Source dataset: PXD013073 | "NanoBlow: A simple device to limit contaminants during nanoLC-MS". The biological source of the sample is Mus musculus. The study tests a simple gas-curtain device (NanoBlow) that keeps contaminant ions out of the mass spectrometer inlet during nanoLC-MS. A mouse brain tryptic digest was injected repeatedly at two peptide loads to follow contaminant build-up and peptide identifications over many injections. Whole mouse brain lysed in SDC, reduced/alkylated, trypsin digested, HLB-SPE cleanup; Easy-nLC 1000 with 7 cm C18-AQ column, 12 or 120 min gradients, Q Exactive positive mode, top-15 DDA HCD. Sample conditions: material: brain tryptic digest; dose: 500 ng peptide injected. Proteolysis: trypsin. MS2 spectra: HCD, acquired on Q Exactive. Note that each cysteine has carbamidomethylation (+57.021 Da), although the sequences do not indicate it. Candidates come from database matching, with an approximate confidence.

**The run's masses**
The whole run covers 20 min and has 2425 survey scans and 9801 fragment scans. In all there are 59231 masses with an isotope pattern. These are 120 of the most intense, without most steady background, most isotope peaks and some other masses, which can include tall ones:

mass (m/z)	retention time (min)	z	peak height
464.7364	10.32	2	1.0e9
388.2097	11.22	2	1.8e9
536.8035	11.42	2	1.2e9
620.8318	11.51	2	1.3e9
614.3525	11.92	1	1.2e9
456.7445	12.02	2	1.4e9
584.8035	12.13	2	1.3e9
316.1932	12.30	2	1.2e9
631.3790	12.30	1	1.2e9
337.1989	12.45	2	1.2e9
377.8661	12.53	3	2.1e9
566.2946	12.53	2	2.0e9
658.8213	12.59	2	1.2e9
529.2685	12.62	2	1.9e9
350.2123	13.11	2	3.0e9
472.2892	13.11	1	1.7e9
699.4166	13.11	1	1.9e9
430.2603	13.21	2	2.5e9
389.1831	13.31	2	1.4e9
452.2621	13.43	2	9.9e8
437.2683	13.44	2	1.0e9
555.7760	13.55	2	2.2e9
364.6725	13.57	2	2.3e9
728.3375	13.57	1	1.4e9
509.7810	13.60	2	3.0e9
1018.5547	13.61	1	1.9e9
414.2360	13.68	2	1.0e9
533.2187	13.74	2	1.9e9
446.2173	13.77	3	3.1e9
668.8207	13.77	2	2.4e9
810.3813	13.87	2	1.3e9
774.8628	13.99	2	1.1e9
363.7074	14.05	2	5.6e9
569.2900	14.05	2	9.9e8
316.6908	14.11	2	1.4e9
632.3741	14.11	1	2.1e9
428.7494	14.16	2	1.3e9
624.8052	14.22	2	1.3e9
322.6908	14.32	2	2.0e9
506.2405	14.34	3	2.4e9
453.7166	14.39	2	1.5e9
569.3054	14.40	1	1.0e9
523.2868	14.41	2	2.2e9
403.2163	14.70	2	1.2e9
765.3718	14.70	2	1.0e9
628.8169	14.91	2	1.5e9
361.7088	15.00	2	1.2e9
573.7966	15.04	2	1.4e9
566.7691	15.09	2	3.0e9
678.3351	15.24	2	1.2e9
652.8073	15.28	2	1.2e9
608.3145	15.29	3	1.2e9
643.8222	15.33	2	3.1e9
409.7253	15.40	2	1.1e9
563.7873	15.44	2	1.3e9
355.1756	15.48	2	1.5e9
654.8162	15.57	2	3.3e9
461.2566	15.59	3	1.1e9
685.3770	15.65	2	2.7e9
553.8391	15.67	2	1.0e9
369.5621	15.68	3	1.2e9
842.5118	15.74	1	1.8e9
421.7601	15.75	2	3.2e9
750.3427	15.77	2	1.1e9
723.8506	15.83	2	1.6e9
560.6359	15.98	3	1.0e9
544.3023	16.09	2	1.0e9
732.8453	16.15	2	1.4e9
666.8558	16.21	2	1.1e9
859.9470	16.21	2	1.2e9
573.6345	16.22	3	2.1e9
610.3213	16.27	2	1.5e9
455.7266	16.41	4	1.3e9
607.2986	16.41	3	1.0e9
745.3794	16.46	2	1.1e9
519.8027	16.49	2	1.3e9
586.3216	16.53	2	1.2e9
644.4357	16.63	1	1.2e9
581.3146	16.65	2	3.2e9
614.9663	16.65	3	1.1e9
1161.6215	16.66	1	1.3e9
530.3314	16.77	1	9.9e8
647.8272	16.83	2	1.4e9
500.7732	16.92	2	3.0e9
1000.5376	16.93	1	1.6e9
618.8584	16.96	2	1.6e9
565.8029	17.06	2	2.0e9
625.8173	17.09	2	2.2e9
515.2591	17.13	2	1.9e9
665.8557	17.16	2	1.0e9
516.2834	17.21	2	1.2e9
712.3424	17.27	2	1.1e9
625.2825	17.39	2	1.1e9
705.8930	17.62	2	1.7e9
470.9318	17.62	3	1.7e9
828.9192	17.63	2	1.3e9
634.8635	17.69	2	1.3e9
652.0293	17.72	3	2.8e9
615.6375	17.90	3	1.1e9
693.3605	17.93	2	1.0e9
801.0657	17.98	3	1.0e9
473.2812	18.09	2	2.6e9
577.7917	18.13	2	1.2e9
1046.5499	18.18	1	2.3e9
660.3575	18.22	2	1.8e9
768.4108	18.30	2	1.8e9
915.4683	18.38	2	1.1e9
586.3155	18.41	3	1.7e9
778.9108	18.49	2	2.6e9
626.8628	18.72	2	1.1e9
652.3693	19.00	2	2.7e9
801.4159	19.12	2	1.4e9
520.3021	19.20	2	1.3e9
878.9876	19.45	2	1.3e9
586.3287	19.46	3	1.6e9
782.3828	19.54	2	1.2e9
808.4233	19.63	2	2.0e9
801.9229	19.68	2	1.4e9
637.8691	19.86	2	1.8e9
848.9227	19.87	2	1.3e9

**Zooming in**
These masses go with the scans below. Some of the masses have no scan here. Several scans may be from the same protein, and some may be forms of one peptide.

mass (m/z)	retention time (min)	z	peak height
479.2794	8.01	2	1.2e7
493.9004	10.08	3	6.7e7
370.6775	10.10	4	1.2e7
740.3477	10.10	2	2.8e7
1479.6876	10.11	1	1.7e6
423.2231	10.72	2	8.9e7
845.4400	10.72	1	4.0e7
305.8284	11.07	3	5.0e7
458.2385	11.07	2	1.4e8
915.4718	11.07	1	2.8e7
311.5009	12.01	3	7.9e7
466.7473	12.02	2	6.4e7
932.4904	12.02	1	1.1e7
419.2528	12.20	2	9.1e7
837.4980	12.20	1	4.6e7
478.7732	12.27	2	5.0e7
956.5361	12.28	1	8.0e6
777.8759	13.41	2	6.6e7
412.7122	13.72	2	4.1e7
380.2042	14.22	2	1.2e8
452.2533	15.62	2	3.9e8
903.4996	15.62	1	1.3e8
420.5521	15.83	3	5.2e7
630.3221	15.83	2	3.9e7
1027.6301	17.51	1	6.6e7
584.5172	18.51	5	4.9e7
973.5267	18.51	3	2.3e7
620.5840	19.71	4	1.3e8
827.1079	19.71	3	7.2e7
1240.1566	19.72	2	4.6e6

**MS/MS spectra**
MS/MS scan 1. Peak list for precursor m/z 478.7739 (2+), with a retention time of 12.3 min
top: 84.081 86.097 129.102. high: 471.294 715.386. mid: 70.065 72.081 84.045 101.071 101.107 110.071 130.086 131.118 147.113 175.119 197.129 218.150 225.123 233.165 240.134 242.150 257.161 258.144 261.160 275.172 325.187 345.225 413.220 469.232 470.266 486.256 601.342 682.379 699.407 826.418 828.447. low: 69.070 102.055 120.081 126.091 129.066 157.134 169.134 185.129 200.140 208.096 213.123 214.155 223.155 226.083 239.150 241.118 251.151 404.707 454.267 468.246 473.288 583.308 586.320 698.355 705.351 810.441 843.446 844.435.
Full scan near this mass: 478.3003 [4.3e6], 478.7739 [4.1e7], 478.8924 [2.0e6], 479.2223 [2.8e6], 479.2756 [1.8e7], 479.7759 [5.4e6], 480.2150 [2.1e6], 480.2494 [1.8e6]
Rank 1: EKLDNLPK, 0.95
Protein: Ankyrin repeat and EF-hand domain-containing protein 1 (Ankef1, Q9D2J7)
Assignments:
  147.11 y1
  471.29 y4
  586.32 y5
  699.41 y6
  258.14 b2
  486.26 b4
  810.44 b7
  129.10 y1-H2O
  130.09 y1-NH3
  454.27 y4-NH3
  682.38 y6-NH3
  240.13 b2-H2O
  241.12 b2-NH3
  468.25 b4-H2O
  469.23 b4-NH3
  102.06 a1
  470.27 parent-NH3^2+
  325.19 internal NLP
  70.07 imm. P
  84.05 imm. E-H2O
  84.08 imm. K-NH3
  86.10 imm. L/I
  101.11 imm. K

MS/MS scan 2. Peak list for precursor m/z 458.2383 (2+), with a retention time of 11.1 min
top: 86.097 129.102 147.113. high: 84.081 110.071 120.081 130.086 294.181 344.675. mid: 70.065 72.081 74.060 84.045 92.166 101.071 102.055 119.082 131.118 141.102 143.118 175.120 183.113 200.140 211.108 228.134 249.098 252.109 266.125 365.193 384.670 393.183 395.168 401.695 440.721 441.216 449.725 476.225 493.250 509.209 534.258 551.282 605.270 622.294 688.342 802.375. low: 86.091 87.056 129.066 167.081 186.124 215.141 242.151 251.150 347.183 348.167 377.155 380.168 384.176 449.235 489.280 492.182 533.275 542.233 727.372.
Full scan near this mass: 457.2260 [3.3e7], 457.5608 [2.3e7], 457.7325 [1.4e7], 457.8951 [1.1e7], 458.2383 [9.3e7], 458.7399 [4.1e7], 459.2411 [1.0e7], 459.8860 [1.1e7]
Rank 1: LNHQEFK, 0.99
Protein: Spectrin alpha chain, non-erythrocytic 1 (Sptan1, P16546)
Assignments:
  147.11 y1
  294.18 y2
  551.28 y4
  688.34 y5
  344.68 y5^2+
  401.70 y6^2+
  228.13 b2
  365.19 b3
  493.25 b4
  622.29 b5
  129.10 y1-H2O
  130.09 y1-NH3
  533.28 y4-H2O
  534.26 y4-NH3
  393.18 y6-NH3^2+
  211.11 b2-NH3
  347.18 b3-H2O
  348.17 b3-NH3
  476.23 b4-NH3
  605.27 b5-NH3
  200.14 a2
  449.24 parent-H2O^2+
  449.73 parent-NH3^2+
  252.11 internal NH
  266.13 internal HQ
  377.16 internal HQE-H2O
  380.17 internal NHQ
  395.17 internal HQE
  509.21 internal NHQE
  542.23 internal HQEF
  84.05 imm. E-H2O
  84.08 imm. K-NH3
  86.10 imm. L/I
  87.06 imm. N
  101.07 imm. Q
  102.06 imm. E
  110.07 imm. H
  120.08 imm. F

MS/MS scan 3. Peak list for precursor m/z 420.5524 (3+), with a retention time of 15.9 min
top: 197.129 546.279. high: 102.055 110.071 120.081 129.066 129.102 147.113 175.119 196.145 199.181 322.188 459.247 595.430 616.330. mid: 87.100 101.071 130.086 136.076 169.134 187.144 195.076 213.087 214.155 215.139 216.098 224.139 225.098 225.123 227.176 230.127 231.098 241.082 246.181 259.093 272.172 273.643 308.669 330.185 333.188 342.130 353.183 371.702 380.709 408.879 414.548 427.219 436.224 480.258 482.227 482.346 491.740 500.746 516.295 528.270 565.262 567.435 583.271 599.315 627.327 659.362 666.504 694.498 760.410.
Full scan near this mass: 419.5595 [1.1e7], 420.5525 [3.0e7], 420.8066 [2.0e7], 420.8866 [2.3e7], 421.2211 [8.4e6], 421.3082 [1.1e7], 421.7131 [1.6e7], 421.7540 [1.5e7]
Rank 1: QIEETLSHFR, 0.99
Protein: Hexokinase-1 (Hk1, P17710)
Assignments:
  175.12 y1
  322.19 y2
  459.25 y3
  230.13 y3^2+
  546.28 y4
  273.64 y4^2+
  659.36 y5
  330.19 y5^2+
  760.41 y6
  380.71 y6^2+
  528.27 y4-H2O
  371.70 y6-H2O^2+
  436.22 y7-H2O^2+
  500.75 y8-H2O^2+
  224.14 b2-H2O
  225.12 b2-NH3
  353.18 b3-H2O
  482.23 b4-H2O
  583.27 b5-H2O
  101.07 a1
  214.16 a2
  414.55 parent-H2O^3+
  187.14 internal TL-CO
  197.13 internal TL-H2O
  213.09 internal ET-H2O
  215.14 internal TL
  225.10 internal SH
  231.10 internal ET
  241.08 internal EE-H2O
  259.09 internal EE
  102.06 imm. E
  110.07 imm. H
  120.08 imm. F

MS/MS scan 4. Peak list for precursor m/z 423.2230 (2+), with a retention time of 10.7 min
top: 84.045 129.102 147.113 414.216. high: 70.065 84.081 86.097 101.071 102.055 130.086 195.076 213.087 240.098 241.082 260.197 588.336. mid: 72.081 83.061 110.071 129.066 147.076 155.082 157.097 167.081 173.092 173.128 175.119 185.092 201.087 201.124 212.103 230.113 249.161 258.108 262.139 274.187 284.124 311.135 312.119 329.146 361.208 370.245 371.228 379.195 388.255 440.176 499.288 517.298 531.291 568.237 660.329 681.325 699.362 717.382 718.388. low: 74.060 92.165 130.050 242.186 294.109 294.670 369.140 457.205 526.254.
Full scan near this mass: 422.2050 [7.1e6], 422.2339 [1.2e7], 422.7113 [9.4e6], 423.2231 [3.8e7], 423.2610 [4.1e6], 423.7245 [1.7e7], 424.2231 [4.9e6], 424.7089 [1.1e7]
Rank 1: QEAEQLK, 0.99
Protein: Guanine nucleotide-binding protein G(I)/G(S)/G(T) subunit beta-1 (Gnb1, P62874) (or a close relative)
Assignments:
  147.11 y1
  260.20 y2
  388.26 y3
  517.30 y4
  588.34 y5
  294.67 y5^2+
  717.38 y6
  258.11 b2
  329.15 b3
  129.10 y1-H2O
  130.09 y1-NH3
  242.19 y2-H2O
  370.25 y3-H2O
  371.23 y3-NH3
  499.29 y4-H2O
  699.36 y6-H2O
  240.10 b2-H2O
  241.08 b2-NH3
  311.14 b3-H2O
  312.12 b3-NH3
  440.18 b4-H2O
  568.24 b5-H2O
  681.33 b6-H2O
  101.07 a1
  230.11 a2
  414.22 parent-H2O^2+
  173.09 internal EA-CO
  201.09 internal EA
  84.05 imm. E-H2O
  84.08 imm. K-NH3
  86.10 imm. L/I
  102.06 imm. E

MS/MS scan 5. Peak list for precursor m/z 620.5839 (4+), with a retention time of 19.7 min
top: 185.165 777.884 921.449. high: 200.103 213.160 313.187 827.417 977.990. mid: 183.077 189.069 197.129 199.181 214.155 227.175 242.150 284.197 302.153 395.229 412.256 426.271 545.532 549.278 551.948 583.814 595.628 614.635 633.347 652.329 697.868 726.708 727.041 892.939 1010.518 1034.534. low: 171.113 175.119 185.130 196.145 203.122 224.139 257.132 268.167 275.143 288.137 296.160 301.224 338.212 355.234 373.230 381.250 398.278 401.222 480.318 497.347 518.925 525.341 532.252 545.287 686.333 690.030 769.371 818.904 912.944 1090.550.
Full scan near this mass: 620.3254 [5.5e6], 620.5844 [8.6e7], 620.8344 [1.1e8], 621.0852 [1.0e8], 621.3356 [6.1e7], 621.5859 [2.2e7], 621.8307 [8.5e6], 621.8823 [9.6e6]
Rank 1: VLAQLLGMVCEVRPQVHPNYR, 0.99
Protein: V-type proton ATPase subunit G 2 (Atp6v1g2, Q9WTT4)
Assignments:
  175.12 y1
  549.28 y4
  275.14 y4^2+
  686.33 y5
  1010.52 y8
  583.81 y9^2+
  633.35 y10^2+
  697.87 y11^2+
  777.88 y12^2+
  518.93 y12^3+
  827.42 y13^2+
  551.95 y13^3+
  892.94 y14^2+
  595.63 y14^3+
  921.45 y15^2+
  614.64 y15^3+
  977.99 y16^2+
  652.33 y16^3+
  1034.53 y17^2+
  690.03 y17^3+
  213.16 b2
  284.20 b3
  412.26 b4
  525.34 b5
  532.25 y4-NH3
  769.37 y12-NH3^2+
  818.90 y13-NH3^2+
  912.94 y15-NH3^2+
  395.23 b4-NH3
  185.17 a2
  497.35 a5
  171.11 internal LG
  185.13 internal LA
  189.07 internal GM
  199.18 internal LL-CO
  200.10 internal AQ
  214.16 internal QL-CO
  227.18 internal LL
  242.15 internal QL
  288.14 internal GMV
  302.15 internal LGM
  313.19 internal LAQ
  355.23 internal QLL
  401.22 internal LGMV
  426.27 internal LAQL

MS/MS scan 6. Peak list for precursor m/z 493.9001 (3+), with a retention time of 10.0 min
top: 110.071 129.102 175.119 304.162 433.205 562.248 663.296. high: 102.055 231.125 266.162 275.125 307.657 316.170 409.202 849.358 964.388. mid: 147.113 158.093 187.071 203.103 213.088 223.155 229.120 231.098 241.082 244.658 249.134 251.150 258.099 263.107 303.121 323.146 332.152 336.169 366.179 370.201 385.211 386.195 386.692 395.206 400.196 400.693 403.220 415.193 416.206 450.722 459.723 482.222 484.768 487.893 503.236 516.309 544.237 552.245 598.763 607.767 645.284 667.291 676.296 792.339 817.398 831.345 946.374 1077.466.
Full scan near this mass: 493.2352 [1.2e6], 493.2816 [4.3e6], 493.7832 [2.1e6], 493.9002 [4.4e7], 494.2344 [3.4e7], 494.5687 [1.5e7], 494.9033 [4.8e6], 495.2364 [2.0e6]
Rank 1: KHHLDGETEEER, 0.99
Protein: Glutathione S-transferase Mu 1 (Gstm1, P10649)
Assignments:
  175.12 y1
  304.16 y2
  433.21 y3
  562.25 y4
  663.30 y5
  332.15 y5^2+
  792.34 y6
  849.36 y7
  964.39 y8
  1077.47 y9
  607.77 y10^2+
  676.30 y11^2+
  266.16 b2
  403.22 b3
  516.31 b4
  316.17 b5^2+
  817.40 b7
  409.20 b7^2+
  459.72 b8^2+
  158.09 y1-NH3
  415.19 y3-H2O
  544.24 y4-H2O
  645.28 y5-H2O
  323.15 y5-H2O^2+
  831.35 y7-H2O
  946.37 y8-H2O
  598.76 y10-H2O^2+
  667.29 y11-H2O^2+
  249.13 b2-NH3
  385.21 b3-H2O
  386.20 b3-NH3
  307.66 b5-NH3^2+
  336.17 b6-NH3^2+
  400.20 b7-H2O^2+
  400.69 b7-NH3^2+
  450.72 b8-H2O^2+
  487.89 parent-H2O^3+
  187.07 internal GE
  203.10 internal ET-CO
  213.09 internal ET-H2O
  223.16 internal HL-CO
  229.12 internal LD
  231.10 internal ET
  251.15 internal HL
  275.13 internal HH
  366.18 internal HLD
  503.24 internal HHLD
  102.06 imm. E
  110.07 imm. H

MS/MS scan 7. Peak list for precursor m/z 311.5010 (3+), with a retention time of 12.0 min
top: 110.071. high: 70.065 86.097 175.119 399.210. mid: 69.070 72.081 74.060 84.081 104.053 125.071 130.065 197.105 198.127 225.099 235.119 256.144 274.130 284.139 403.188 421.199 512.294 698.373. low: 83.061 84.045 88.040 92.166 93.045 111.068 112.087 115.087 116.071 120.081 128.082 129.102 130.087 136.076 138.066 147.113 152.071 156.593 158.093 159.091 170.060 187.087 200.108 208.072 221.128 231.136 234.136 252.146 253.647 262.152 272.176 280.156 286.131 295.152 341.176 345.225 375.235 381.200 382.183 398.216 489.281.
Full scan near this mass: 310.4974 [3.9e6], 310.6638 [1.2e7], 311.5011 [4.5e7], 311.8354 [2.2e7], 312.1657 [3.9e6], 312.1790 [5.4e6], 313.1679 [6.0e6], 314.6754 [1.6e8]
Rank 1: HPWISHR, 0.99
Protein: Calcium/calmodulin-dependent protein kinase type II subunit alpha (Camk2a, P11798)
Assignments:
  175.12 y1
  156.59 y2^2+
  399.21 y3
  200.11 y3^2+
  512.29 y4
  698.37 y5
  398.22 y6^2+
  235.12 b2
  421.20 b3
  158.09 y1-NH3
  295.15 y2-NH3
  381.20 y3-H2O
  382.18 y3-NH3
  341.18 y5-NH3^2+
  403.19 b3-H2O
  197.11 internal SH-CO
  225.10 internal SH
  256.14 internal PW-CO
  284.14 internal PW
  70.07 imm. P
  86.10 imm. L/I
  110.07 imm. H
  112.09 imm. R-NH3
  159.09 imm. W

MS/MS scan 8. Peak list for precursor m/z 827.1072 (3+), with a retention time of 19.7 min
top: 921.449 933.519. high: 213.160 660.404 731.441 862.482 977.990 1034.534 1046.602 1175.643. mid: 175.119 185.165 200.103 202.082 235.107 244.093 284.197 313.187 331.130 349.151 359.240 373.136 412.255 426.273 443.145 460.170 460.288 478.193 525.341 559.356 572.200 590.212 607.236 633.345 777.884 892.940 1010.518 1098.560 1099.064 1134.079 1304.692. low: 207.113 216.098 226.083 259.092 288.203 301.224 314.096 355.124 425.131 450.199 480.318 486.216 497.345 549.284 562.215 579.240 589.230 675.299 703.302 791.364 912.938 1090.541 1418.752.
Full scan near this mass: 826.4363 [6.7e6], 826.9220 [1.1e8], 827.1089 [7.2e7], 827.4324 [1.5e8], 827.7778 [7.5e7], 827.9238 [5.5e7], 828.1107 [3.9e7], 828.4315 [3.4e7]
Same neutral mass as scan 5, in a different charge state and at about the same time. Recurring here: that scan's y1, y8, y10^2+, y12^2+, y14^2+, y15^2+, y16^2+ and y17^2+.
Rank 1: VLAQLLGMVCEVRPQVHPNYR, 0.99
Protein: V-type proton ATPase subunit G 2 (Atp6v1g2, Q9WTT4)
Assignments:
  175.12 y1
  1010.52 y8
  633.35 y10^2+
  777.88 y12^2+
  892.94 y14^2+
  921.45 y15^2+
  977.99 y16^2+
  1034.53 y17^2+
  1098.56 y18^2+
  1134.08 y19^2+
  213.16 b2
  284.20 b3
  412.26 b4
  525.34 b5
  912.94 y15-NH3^2+
  185.17 a2
  497.35 a5
  313.19 internal LAQ
  426.27 internal LAQL
  1099.06 y18^2+ 13C
Apparently also in the isolation window: FSNEEIAMATVTALR [z=2] - b2 235.11, y2 288.20, b3 349.15, y3 359.24, y4 460.29, b4 478.19, y5 559.36, b5 607.24, y6 660.40, y7 731.44, y8 862.48, y9 933.52, y10 1046.60, y11 1175.64, y12 1304.69

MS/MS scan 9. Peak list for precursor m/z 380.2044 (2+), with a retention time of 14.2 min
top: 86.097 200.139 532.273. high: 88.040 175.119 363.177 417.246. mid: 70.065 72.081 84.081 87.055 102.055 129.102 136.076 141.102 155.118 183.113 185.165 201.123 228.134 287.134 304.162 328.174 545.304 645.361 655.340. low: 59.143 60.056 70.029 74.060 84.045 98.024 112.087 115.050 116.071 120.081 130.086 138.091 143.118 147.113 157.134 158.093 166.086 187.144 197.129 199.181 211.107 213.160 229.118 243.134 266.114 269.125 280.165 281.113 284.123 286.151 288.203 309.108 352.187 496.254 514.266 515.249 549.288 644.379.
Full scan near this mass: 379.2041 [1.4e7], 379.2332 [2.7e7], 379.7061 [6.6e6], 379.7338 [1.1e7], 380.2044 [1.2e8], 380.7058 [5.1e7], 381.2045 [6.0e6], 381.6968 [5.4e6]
Rank 1: NLQDAAK, 0.45
Protein: Nesprin-1 (Syne1, Q6ZWR6), if the peptide is right
Assignments:
  147.11 y1
  532.27 y5
  645.36 y6
  228.13 b2
  129.10 y1-H2O
  130.09 y1-NH3
  201.12 y2-NH3
  514.27 y5-H2O
  515.25 y5-NH3
  211.11 b2-NH3
  87.06 a1
  200.14 a2
  84.05 imm. Q-NH3
  84.08 imm. K-NH3
  86.10 imm. L/I
  88.04 imm. D

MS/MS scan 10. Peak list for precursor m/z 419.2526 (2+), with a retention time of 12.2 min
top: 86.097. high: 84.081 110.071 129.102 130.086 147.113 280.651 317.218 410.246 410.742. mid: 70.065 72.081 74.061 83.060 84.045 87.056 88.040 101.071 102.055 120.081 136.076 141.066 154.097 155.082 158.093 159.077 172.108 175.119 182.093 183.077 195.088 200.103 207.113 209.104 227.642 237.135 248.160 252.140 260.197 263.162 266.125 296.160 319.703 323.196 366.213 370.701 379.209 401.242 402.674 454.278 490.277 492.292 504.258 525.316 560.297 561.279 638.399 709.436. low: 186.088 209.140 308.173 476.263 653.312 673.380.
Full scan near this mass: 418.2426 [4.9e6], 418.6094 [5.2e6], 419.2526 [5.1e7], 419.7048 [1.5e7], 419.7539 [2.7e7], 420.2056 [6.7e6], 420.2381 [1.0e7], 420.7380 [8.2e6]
Rank 1: QALAHGLK, 0.99
Protein: Aconitate hydratase, mitochondrial (Aco2, Q99KI0)
Assignments:
  147.11 y1
  260.20 y2
  317.22 y3
  454.28 y4
  227.64 y4^2+
  525.32 y5
  263.16 y5^2+
  638.40 y6
  319.70 y6^2+
  709.44 y7
  200.10 b2
  129.10 y1-H2O
  130.09 y1-NH3
  182.09 b2-H2O
  183.08 b2-NH3
  296.16 b3-NH3
  366.21 b4-H2O
  504.26 b5-NH3
  252.14 b5-H2O^2+
  560.30 b6-H2O
  561.28 b6-NH3
  280.65 b6-H2O^2+
  673.38 b7-H2O
  101.07 a1
  172.11 a2
  410.25 parent-H2O^2+
  410.74 parent-NH3^2+
  195.09 internal HG
  209.10 internal AH
  266.13 internal AHG
  308.17 internal HGL
  379.21 internal LAHG
  84.05 imm. Q-NH3
  84.08 imm. K-NH3
  86.10 imm. L/I
  110.07 imm. H

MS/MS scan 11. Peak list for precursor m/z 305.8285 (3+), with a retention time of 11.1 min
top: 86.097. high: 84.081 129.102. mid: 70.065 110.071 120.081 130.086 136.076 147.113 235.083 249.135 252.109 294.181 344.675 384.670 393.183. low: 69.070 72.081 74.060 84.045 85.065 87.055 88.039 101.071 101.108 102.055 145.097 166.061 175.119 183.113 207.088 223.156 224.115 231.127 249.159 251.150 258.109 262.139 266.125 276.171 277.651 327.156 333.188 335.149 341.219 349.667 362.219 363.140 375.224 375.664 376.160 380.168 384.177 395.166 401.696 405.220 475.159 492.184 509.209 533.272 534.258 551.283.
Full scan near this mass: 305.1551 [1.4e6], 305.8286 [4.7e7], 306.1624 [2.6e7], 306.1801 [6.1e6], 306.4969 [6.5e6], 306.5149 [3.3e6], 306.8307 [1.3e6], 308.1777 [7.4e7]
The same neutral mass as scan 2, at another charge and at about the same time. The peaks in common include that scan's y1, y2, y4, y5^2+ and y6^2+.
Rank 1: LNHQEFK, 0.99
Protein: Spectrin alpha chain, non-erythrocytic 1 (Sptan1, P16546)
Assignments:
  147.11 y1
  74.06 y1^2+
  294.18 y2
  551.28 y4
  344.68 y5^2+
  401.70 y6^2+
  129.10 y1-H2O
  130.09 y1-NH3
  276.17 y2-H2O
  533.27 y4-H2O
  534.26 y4-NH3
  393.18 y6-NH3^2+
  224.12 internal NH-CO
  252.11 internal NH
  258.11 internal QE
  266.13 internal HQ
  380.17 internal NHQ
  395.17 internal HQE
  509.21 internal NHQE
  84.05 imm. E-H2O
  84.08 imm. K-NH3
  86.10 imm. L/I
  87.06 imm. N
  101.07 imm. Q
  101.11 imm. K
  102.06 imm. E
  110.07 imm. H
  120.08 imm. F

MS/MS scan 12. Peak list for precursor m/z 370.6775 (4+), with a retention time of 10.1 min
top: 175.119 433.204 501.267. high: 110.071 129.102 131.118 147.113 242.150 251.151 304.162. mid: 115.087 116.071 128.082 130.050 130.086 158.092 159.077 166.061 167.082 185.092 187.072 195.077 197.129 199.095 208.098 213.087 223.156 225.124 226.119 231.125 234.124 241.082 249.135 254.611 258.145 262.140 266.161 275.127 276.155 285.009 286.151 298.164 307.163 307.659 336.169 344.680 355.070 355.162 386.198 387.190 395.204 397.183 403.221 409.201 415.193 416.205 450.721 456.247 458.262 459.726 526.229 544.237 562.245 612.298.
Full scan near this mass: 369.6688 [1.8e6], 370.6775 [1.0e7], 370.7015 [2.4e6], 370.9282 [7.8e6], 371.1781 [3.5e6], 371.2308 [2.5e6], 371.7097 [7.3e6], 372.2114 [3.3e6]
The same neutral mass as scan 6, at another charge and at about the same time. Recurring here: that scan's b2, b3, b7^2+, b8^2+, y1, y2, y3 and y4.
Rank 1: KHHLDGETEEER, 0.99
Protein: Glutathione S-transferase Mu 1 (Gstm1, P10649)
Assignments:
  175.12 y1
  304.16 y2
  433.20 y3
  562.25 y4
  266.16 b2
  403.22 b3
  344.68 b6^2+
  409.20 b7^2+
  459.73 b8^2+
  158.09 y1-NH3
  286.15 y2-H2O
  415.19 y3-H2O
  208.10 y3-H2O^2+
  544.24 y4-H2O
  249.14 b2-NH3
  386.20 b3-NH3
  307.16 b5-H2O^2+
  307.66 b5-NH3^2+
  336.17 b6-NH3^2+
  450.72 b8-H2O^2+
  110.07 imm. H

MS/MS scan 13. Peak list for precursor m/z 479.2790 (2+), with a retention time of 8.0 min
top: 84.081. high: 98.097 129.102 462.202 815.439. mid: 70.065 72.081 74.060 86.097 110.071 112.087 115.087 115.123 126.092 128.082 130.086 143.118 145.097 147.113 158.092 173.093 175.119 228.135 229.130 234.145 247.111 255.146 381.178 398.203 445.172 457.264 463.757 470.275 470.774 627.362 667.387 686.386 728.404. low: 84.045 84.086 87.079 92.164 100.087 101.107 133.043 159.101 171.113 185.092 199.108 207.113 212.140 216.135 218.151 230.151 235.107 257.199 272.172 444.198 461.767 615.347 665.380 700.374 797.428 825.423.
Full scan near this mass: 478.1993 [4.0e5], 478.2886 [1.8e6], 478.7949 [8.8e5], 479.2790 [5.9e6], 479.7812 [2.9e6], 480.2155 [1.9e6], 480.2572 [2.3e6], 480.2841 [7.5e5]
Rank 1: TKLTQNPR, 0.80
Protein: 4933411G11Rik protein (Spdye4b, Q8CDE8), if the peptide is right
Assignments:
  175.12 y1
  272.17 y2
  728.40 y6
  230.15 b2
  686.39 b6
  158.09 y1-NH3
  255.15 y2-NH3
  212.14 b2-H2O
  74.06 a1
  470.28 parent-H2O^2+
  70.07 imm. P
  84.05 imm. Q-NH3
  84.08 imm. K-NH3
  86.10 imm. L/I
  101.11 imm. K
  112.09 imm. R-NH3
  470.77 parent-H2O^2+ 13C

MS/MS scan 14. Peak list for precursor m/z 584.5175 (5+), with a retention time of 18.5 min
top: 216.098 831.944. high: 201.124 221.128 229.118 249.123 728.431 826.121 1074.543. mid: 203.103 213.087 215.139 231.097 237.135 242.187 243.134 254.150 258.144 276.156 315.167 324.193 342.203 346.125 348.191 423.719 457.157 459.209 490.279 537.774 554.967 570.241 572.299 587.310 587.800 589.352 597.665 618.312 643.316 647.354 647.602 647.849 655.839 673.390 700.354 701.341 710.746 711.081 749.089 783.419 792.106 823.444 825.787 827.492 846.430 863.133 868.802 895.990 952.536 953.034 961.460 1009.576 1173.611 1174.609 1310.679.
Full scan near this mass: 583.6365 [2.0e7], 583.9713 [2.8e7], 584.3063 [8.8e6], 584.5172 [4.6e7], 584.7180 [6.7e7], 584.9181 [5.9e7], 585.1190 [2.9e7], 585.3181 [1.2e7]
Rank 1: SQVETEDLILKPGVVHVIDIDRGEEK, 0.99
Protein: Aquaporin-4 (Aqp4, P55088)
Assignments:
  276.16 y2
  203.10 y3^2+
  846.43 y7
  423.72 y7^2+
  961.46 y8
  1074.54 y9
  537.77 y9^2+
  1173.61 y10
  587.31 y10^2+
  1310.68 y11
  655.84 y11^2+
  783.42 y14^2+
  831.94 y15^2+
  554.97 y15^3+
  895.99 y16^2+
  597.67 y16^3+
  952.54 y17^2+
  710.75 y19^3+
  749.09 y20^3+
  792.11 y21^3+
  825.79 y22^3+
  868.80 y23^3+
  216.10 b2
  315.17 b3
  258.14 y2-H2O
  201.12 internal VE-CO
  213.09 internal ET-H2O
  229.12 internal VE
  231.10 internal ET
  237.14 internal VH
  242.19 internal LK
  254.15 internal PGV
  342.20 internal DLI
  346.13 internal TED
  459.21 internal VETE
  490.28 internal PGVVH
  711.08 y19^3+ 13C
  826.12 y22^3+ 13C
  953.03 y17^2+ 13C
  1174.61 y10 13C

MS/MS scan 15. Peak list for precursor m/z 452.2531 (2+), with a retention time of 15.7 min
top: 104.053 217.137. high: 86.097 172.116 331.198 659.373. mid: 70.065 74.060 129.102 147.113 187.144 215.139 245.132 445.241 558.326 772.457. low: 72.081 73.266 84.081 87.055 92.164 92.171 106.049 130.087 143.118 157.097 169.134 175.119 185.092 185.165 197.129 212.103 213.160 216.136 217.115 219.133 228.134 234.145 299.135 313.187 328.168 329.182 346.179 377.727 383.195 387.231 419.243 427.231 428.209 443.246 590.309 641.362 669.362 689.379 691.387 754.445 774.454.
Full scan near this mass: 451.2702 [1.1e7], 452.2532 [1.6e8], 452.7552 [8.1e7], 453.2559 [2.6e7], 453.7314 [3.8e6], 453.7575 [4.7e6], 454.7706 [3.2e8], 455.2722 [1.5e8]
Rank 1: MLTINPSK, 0.99
Protein: Calcium/calmodulin-dependent protein kinase type II subunit alpha (Camk2a, P11798)
Assignments:
  147.11 y1
  234.15 y2
  331.20 y3
  445.24 y4
  558.33 y5
  659.37 y6
  772.46 y7
  245.13 b2
  346.18 b3
  129.10 y1-H2O
  130.09 y1-NH3
  216.14 y2-H2O
  313.19 y3-H2O
  427.23 y4-H2O
  641.36 y6-H2O
  754.45 y7-H2O
  377.73 y7-H2O^2+
  328.17 b3-H2O
  217.14 a2
  443.25 parent-H2O^2+
  157.10 internal PS-CO
  185.09 internal PS
  187.14 internal LT-CO
  197.13 internal LT-H2O
  212.10 internal NP
  215.14 internal LT
  228.13 internal IN
  299.14 internal NPS
  329.18 internal TIN
  70.07 imm. P
  74.06 imm. T
  84.08 imm. K-NH3
  86.10 imm. L/I
  87.06 imm. N
  104.05 imm. M

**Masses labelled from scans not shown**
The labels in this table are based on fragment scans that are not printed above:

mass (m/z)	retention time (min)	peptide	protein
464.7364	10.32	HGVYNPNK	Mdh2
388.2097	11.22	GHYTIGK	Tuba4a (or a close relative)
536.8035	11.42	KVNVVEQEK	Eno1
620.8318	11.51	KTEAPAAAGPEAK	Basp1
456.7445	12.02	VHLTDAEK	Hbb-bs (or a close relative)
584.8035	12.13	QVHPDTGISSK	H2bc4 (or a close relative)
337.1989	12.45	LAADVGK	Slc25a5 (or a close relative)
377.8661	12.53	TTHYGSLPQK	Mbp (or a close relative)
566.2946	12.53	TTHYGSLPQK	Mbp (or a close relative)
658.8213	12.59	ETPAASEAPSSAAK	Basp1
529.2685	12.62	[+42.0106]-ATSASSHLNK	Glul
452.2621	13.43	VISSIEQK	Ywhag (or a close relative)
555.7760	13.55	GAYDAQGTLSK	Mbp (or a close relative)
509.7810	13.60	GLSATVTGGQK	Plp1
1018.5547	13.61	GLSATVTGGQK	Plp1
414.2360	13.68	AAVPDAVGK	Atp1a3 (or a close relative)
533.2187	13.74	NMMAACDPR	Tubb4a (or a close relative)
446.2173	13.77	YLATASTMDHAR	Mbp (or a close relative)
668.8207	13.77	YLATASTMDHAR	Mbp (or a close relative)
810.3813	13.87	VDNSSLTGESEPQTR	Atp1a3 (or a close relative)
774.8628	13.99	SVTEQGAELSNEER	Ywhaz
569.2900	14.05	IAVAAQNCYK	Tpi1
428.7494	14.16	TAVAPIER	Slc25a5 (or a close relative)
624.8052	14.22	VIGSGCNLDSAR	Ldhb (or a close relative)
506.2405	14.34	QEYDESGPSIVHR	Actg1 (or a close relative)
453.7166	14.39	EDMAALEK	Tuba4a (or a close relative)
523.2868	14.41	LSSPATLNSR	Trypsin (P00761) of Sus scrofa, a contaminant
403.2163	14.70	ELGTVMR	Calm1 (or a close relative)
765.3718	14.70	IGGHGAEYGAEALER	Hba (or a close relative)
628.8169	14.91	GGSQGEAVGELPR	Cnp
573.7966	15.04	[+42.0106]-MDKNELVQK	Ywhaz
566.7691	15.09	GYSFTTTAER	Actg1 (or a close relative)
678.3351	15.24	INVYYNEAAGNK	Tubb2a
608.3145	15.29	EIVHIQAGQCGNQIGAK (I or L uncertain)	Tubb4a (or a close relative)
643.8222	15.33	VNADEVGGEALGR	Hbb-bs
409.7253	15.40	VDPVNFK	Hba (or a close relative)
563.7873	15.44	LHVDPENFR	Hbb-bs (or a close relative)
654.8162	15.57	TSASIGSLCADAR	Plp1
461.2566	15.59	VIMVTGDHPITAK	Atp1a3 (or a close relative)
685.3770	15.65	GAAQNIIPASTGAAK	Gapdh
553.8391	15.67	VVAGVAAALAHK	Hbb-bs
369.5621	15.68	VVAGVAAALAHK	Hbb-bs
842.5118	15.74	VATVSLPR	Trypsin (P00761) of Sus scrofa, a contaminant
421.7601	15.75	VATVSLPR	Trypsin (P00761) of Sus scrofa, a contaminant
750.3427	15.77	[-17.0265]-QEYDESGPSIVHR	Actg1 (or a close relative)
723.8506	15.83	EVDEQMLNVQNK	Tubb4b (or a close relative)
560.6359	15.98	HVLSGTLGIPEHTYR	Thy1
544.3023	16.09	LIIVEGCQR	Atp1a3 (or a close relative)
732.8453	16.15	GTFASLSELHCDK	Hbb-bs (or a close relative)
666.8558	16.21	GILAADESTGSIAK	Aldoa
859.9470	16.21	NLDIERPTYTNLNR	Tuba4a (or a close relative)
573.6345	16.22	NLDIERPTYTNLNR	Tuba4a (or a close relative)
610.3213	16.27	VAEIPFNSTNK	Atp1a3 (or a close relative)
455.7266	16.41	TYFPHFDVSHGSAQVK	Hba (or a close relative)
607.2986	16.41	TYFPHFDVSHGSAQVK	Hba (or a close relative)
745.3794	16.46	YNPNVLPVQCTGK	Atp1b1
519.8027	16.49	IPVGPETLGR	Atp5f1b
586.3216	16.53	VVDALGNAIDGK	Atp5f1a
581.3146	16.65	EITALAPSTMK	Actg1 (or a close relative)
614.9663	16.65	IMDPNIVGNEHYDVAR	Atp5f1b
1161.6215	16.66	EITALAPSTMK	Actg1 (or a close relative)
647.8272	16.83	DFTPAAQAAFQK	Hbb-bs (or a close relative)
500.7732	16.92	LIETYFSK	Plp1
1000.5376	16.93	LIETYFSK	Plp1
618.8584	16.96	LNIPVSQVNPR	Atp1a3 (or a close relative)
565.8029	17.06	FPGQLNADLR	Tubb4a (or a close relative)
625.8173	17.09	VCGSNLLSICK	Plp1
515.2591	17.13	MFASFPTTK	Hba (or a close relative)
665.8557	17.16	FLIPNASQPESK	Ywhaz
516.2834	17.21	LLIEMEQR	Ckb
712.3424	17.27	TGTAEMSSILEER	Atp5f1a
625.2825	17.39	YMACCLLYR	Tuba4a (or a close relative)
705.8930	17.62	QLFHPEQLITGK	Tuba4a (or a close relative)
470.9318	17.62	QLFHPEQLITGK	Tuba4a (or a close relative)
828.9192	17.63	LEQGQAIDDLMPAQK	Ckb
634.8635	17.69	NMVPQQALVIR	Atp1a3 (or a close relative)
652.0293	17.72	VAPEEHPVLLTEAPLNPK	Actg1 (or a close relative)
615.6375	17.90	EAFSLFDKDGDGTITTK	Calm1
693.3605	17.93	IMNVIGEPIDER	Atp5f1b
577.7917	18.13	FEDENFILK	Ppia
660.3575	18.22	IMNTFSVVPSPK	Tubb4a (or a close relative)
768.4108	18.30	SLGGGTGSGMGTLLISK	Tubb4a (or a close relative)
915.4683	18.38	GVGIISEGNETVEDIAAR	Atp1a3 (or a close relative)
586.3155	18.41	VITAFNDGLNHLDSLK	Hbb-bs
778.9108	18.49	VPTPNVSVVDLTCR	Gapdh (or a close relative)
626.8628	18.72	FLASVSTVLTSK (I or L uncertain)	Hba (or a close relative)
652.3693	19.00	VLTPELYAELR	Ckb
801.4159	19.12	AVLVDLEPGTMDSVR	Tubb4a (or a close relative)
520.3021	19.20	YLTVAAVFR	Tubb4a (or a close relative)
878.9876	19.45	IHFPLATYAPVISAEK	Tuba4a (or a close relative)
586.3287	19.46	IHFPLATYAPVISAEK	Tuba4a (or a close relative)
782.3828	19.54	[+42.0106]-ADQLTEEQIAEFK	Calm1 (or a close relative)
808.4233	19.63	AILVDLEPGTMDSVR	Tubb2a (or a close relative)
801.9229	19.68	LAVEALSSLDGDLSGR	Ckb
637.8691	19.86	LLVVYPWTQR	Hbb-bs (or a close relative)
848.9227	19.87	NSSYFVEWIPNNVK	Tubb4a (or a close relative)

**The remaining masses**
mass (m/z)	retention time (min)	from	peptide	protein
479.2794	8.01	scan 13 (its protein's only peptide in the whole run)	TKLTQNPR (uncertain)	Spdye4b, if the peptide is right (rests on one peptide)
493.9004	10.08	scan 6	KHHLDGETEEER	Gstm1
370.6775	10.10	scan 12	KHHLDGETEEER	Gstm1
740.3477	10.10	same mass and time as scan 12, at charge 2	KHHLDGETEEER	Gstm1
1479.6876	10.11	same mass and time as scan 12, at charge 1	KHHLDGETEEER	Gstm1
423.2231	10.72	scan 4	QEAEQLK	Gnb1 (or a close relative)
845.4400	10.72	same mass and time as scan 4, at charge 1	QEAEQLK	Gnb1 (or a close relative)
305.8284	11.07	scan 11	LNHQEFK	Sptan1
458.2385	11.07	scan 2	LNHQEFK	Sptan1
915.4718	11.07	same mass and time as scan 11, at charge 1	LNHQEFK	Sptan1
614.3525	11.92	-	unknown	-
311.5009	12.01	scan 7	HPWISHR	Camk2a
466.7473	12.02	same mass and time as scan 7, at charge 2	HPWISHR	Camk2a
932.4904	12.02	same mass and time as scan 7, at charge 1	HPWISHR	Camk2a
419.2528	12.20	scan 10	QALAHGLK	Aco2
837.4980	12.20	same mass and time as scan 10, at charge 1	QALAHGLK	Aco2
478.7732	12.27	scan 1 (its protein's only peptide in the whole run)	EKLDNLPK	Ankef1 (rests on one peptide)
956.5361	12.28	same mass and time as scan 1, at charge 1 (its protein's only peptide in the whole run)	EKLDNLPK	Ankef1 (rests on one peptide)
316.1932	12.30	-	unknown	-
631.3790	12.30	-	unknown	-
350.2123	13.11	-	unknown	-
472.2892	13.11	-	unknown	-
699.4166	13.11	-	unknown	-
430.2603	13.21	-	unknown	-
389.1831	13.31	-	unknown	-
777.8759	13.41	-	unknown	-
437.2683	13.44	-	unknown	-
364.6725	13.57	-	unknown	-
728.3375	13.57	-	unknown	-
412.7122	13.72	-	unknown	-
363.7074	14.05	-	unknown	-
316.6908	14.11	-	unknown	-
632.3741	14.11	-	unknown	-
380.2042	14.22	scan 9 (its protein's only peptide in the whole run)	NLQDAAK (only a guess)	Syne1, if the peptide is right (rests on one peptide)
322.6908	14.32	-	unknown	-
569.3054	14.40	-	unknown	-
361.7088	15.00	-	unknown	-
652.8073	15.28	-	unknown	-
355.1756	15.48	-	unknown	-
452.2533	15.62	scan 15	MLTINPSK	Camk2a
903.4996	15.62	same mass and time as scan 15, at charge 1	MLTINPSK	Camk2a
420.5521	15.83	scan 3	QIEETLSHFR	Hk1
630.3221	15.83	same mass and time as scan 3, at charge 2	QIEETLSHFR	Hk1
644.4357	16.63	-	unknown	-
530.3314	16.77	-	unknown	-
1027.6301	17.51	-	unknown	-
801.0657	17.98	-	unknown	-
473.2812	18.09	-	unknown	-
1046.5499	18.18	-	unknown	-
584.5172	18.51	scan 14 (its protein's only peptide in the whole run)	SQVETEDLILKPGVVHVIDIDRGEEK	Aqp4 (rests on one peptide)
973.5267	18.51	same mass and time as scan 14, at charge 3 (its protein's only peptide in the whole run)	SQVETEDLILKPGVVHVIDIDRGEEK	Aqp4 (rests on one peptide)
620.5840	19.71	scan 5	VLAQLLGMVCEVRPQVHPNYR	Atp6v1g2
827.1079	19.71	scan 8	VLAQLLGMVCEVRPQVHPNYR	Atp6v1g2
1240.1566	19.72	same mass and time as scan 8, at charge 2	VLAQLLGMVCEVRPQVHPNYR	Atp6v1g2

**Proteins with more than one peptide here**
- Scans 7 and 15: 2 peptides of Calcium/calmodulin-dependent protein kinase type II subunit alpha (Camk2a, P11798). These scans cover residues 251-258 and 268-274 of its 478 residues.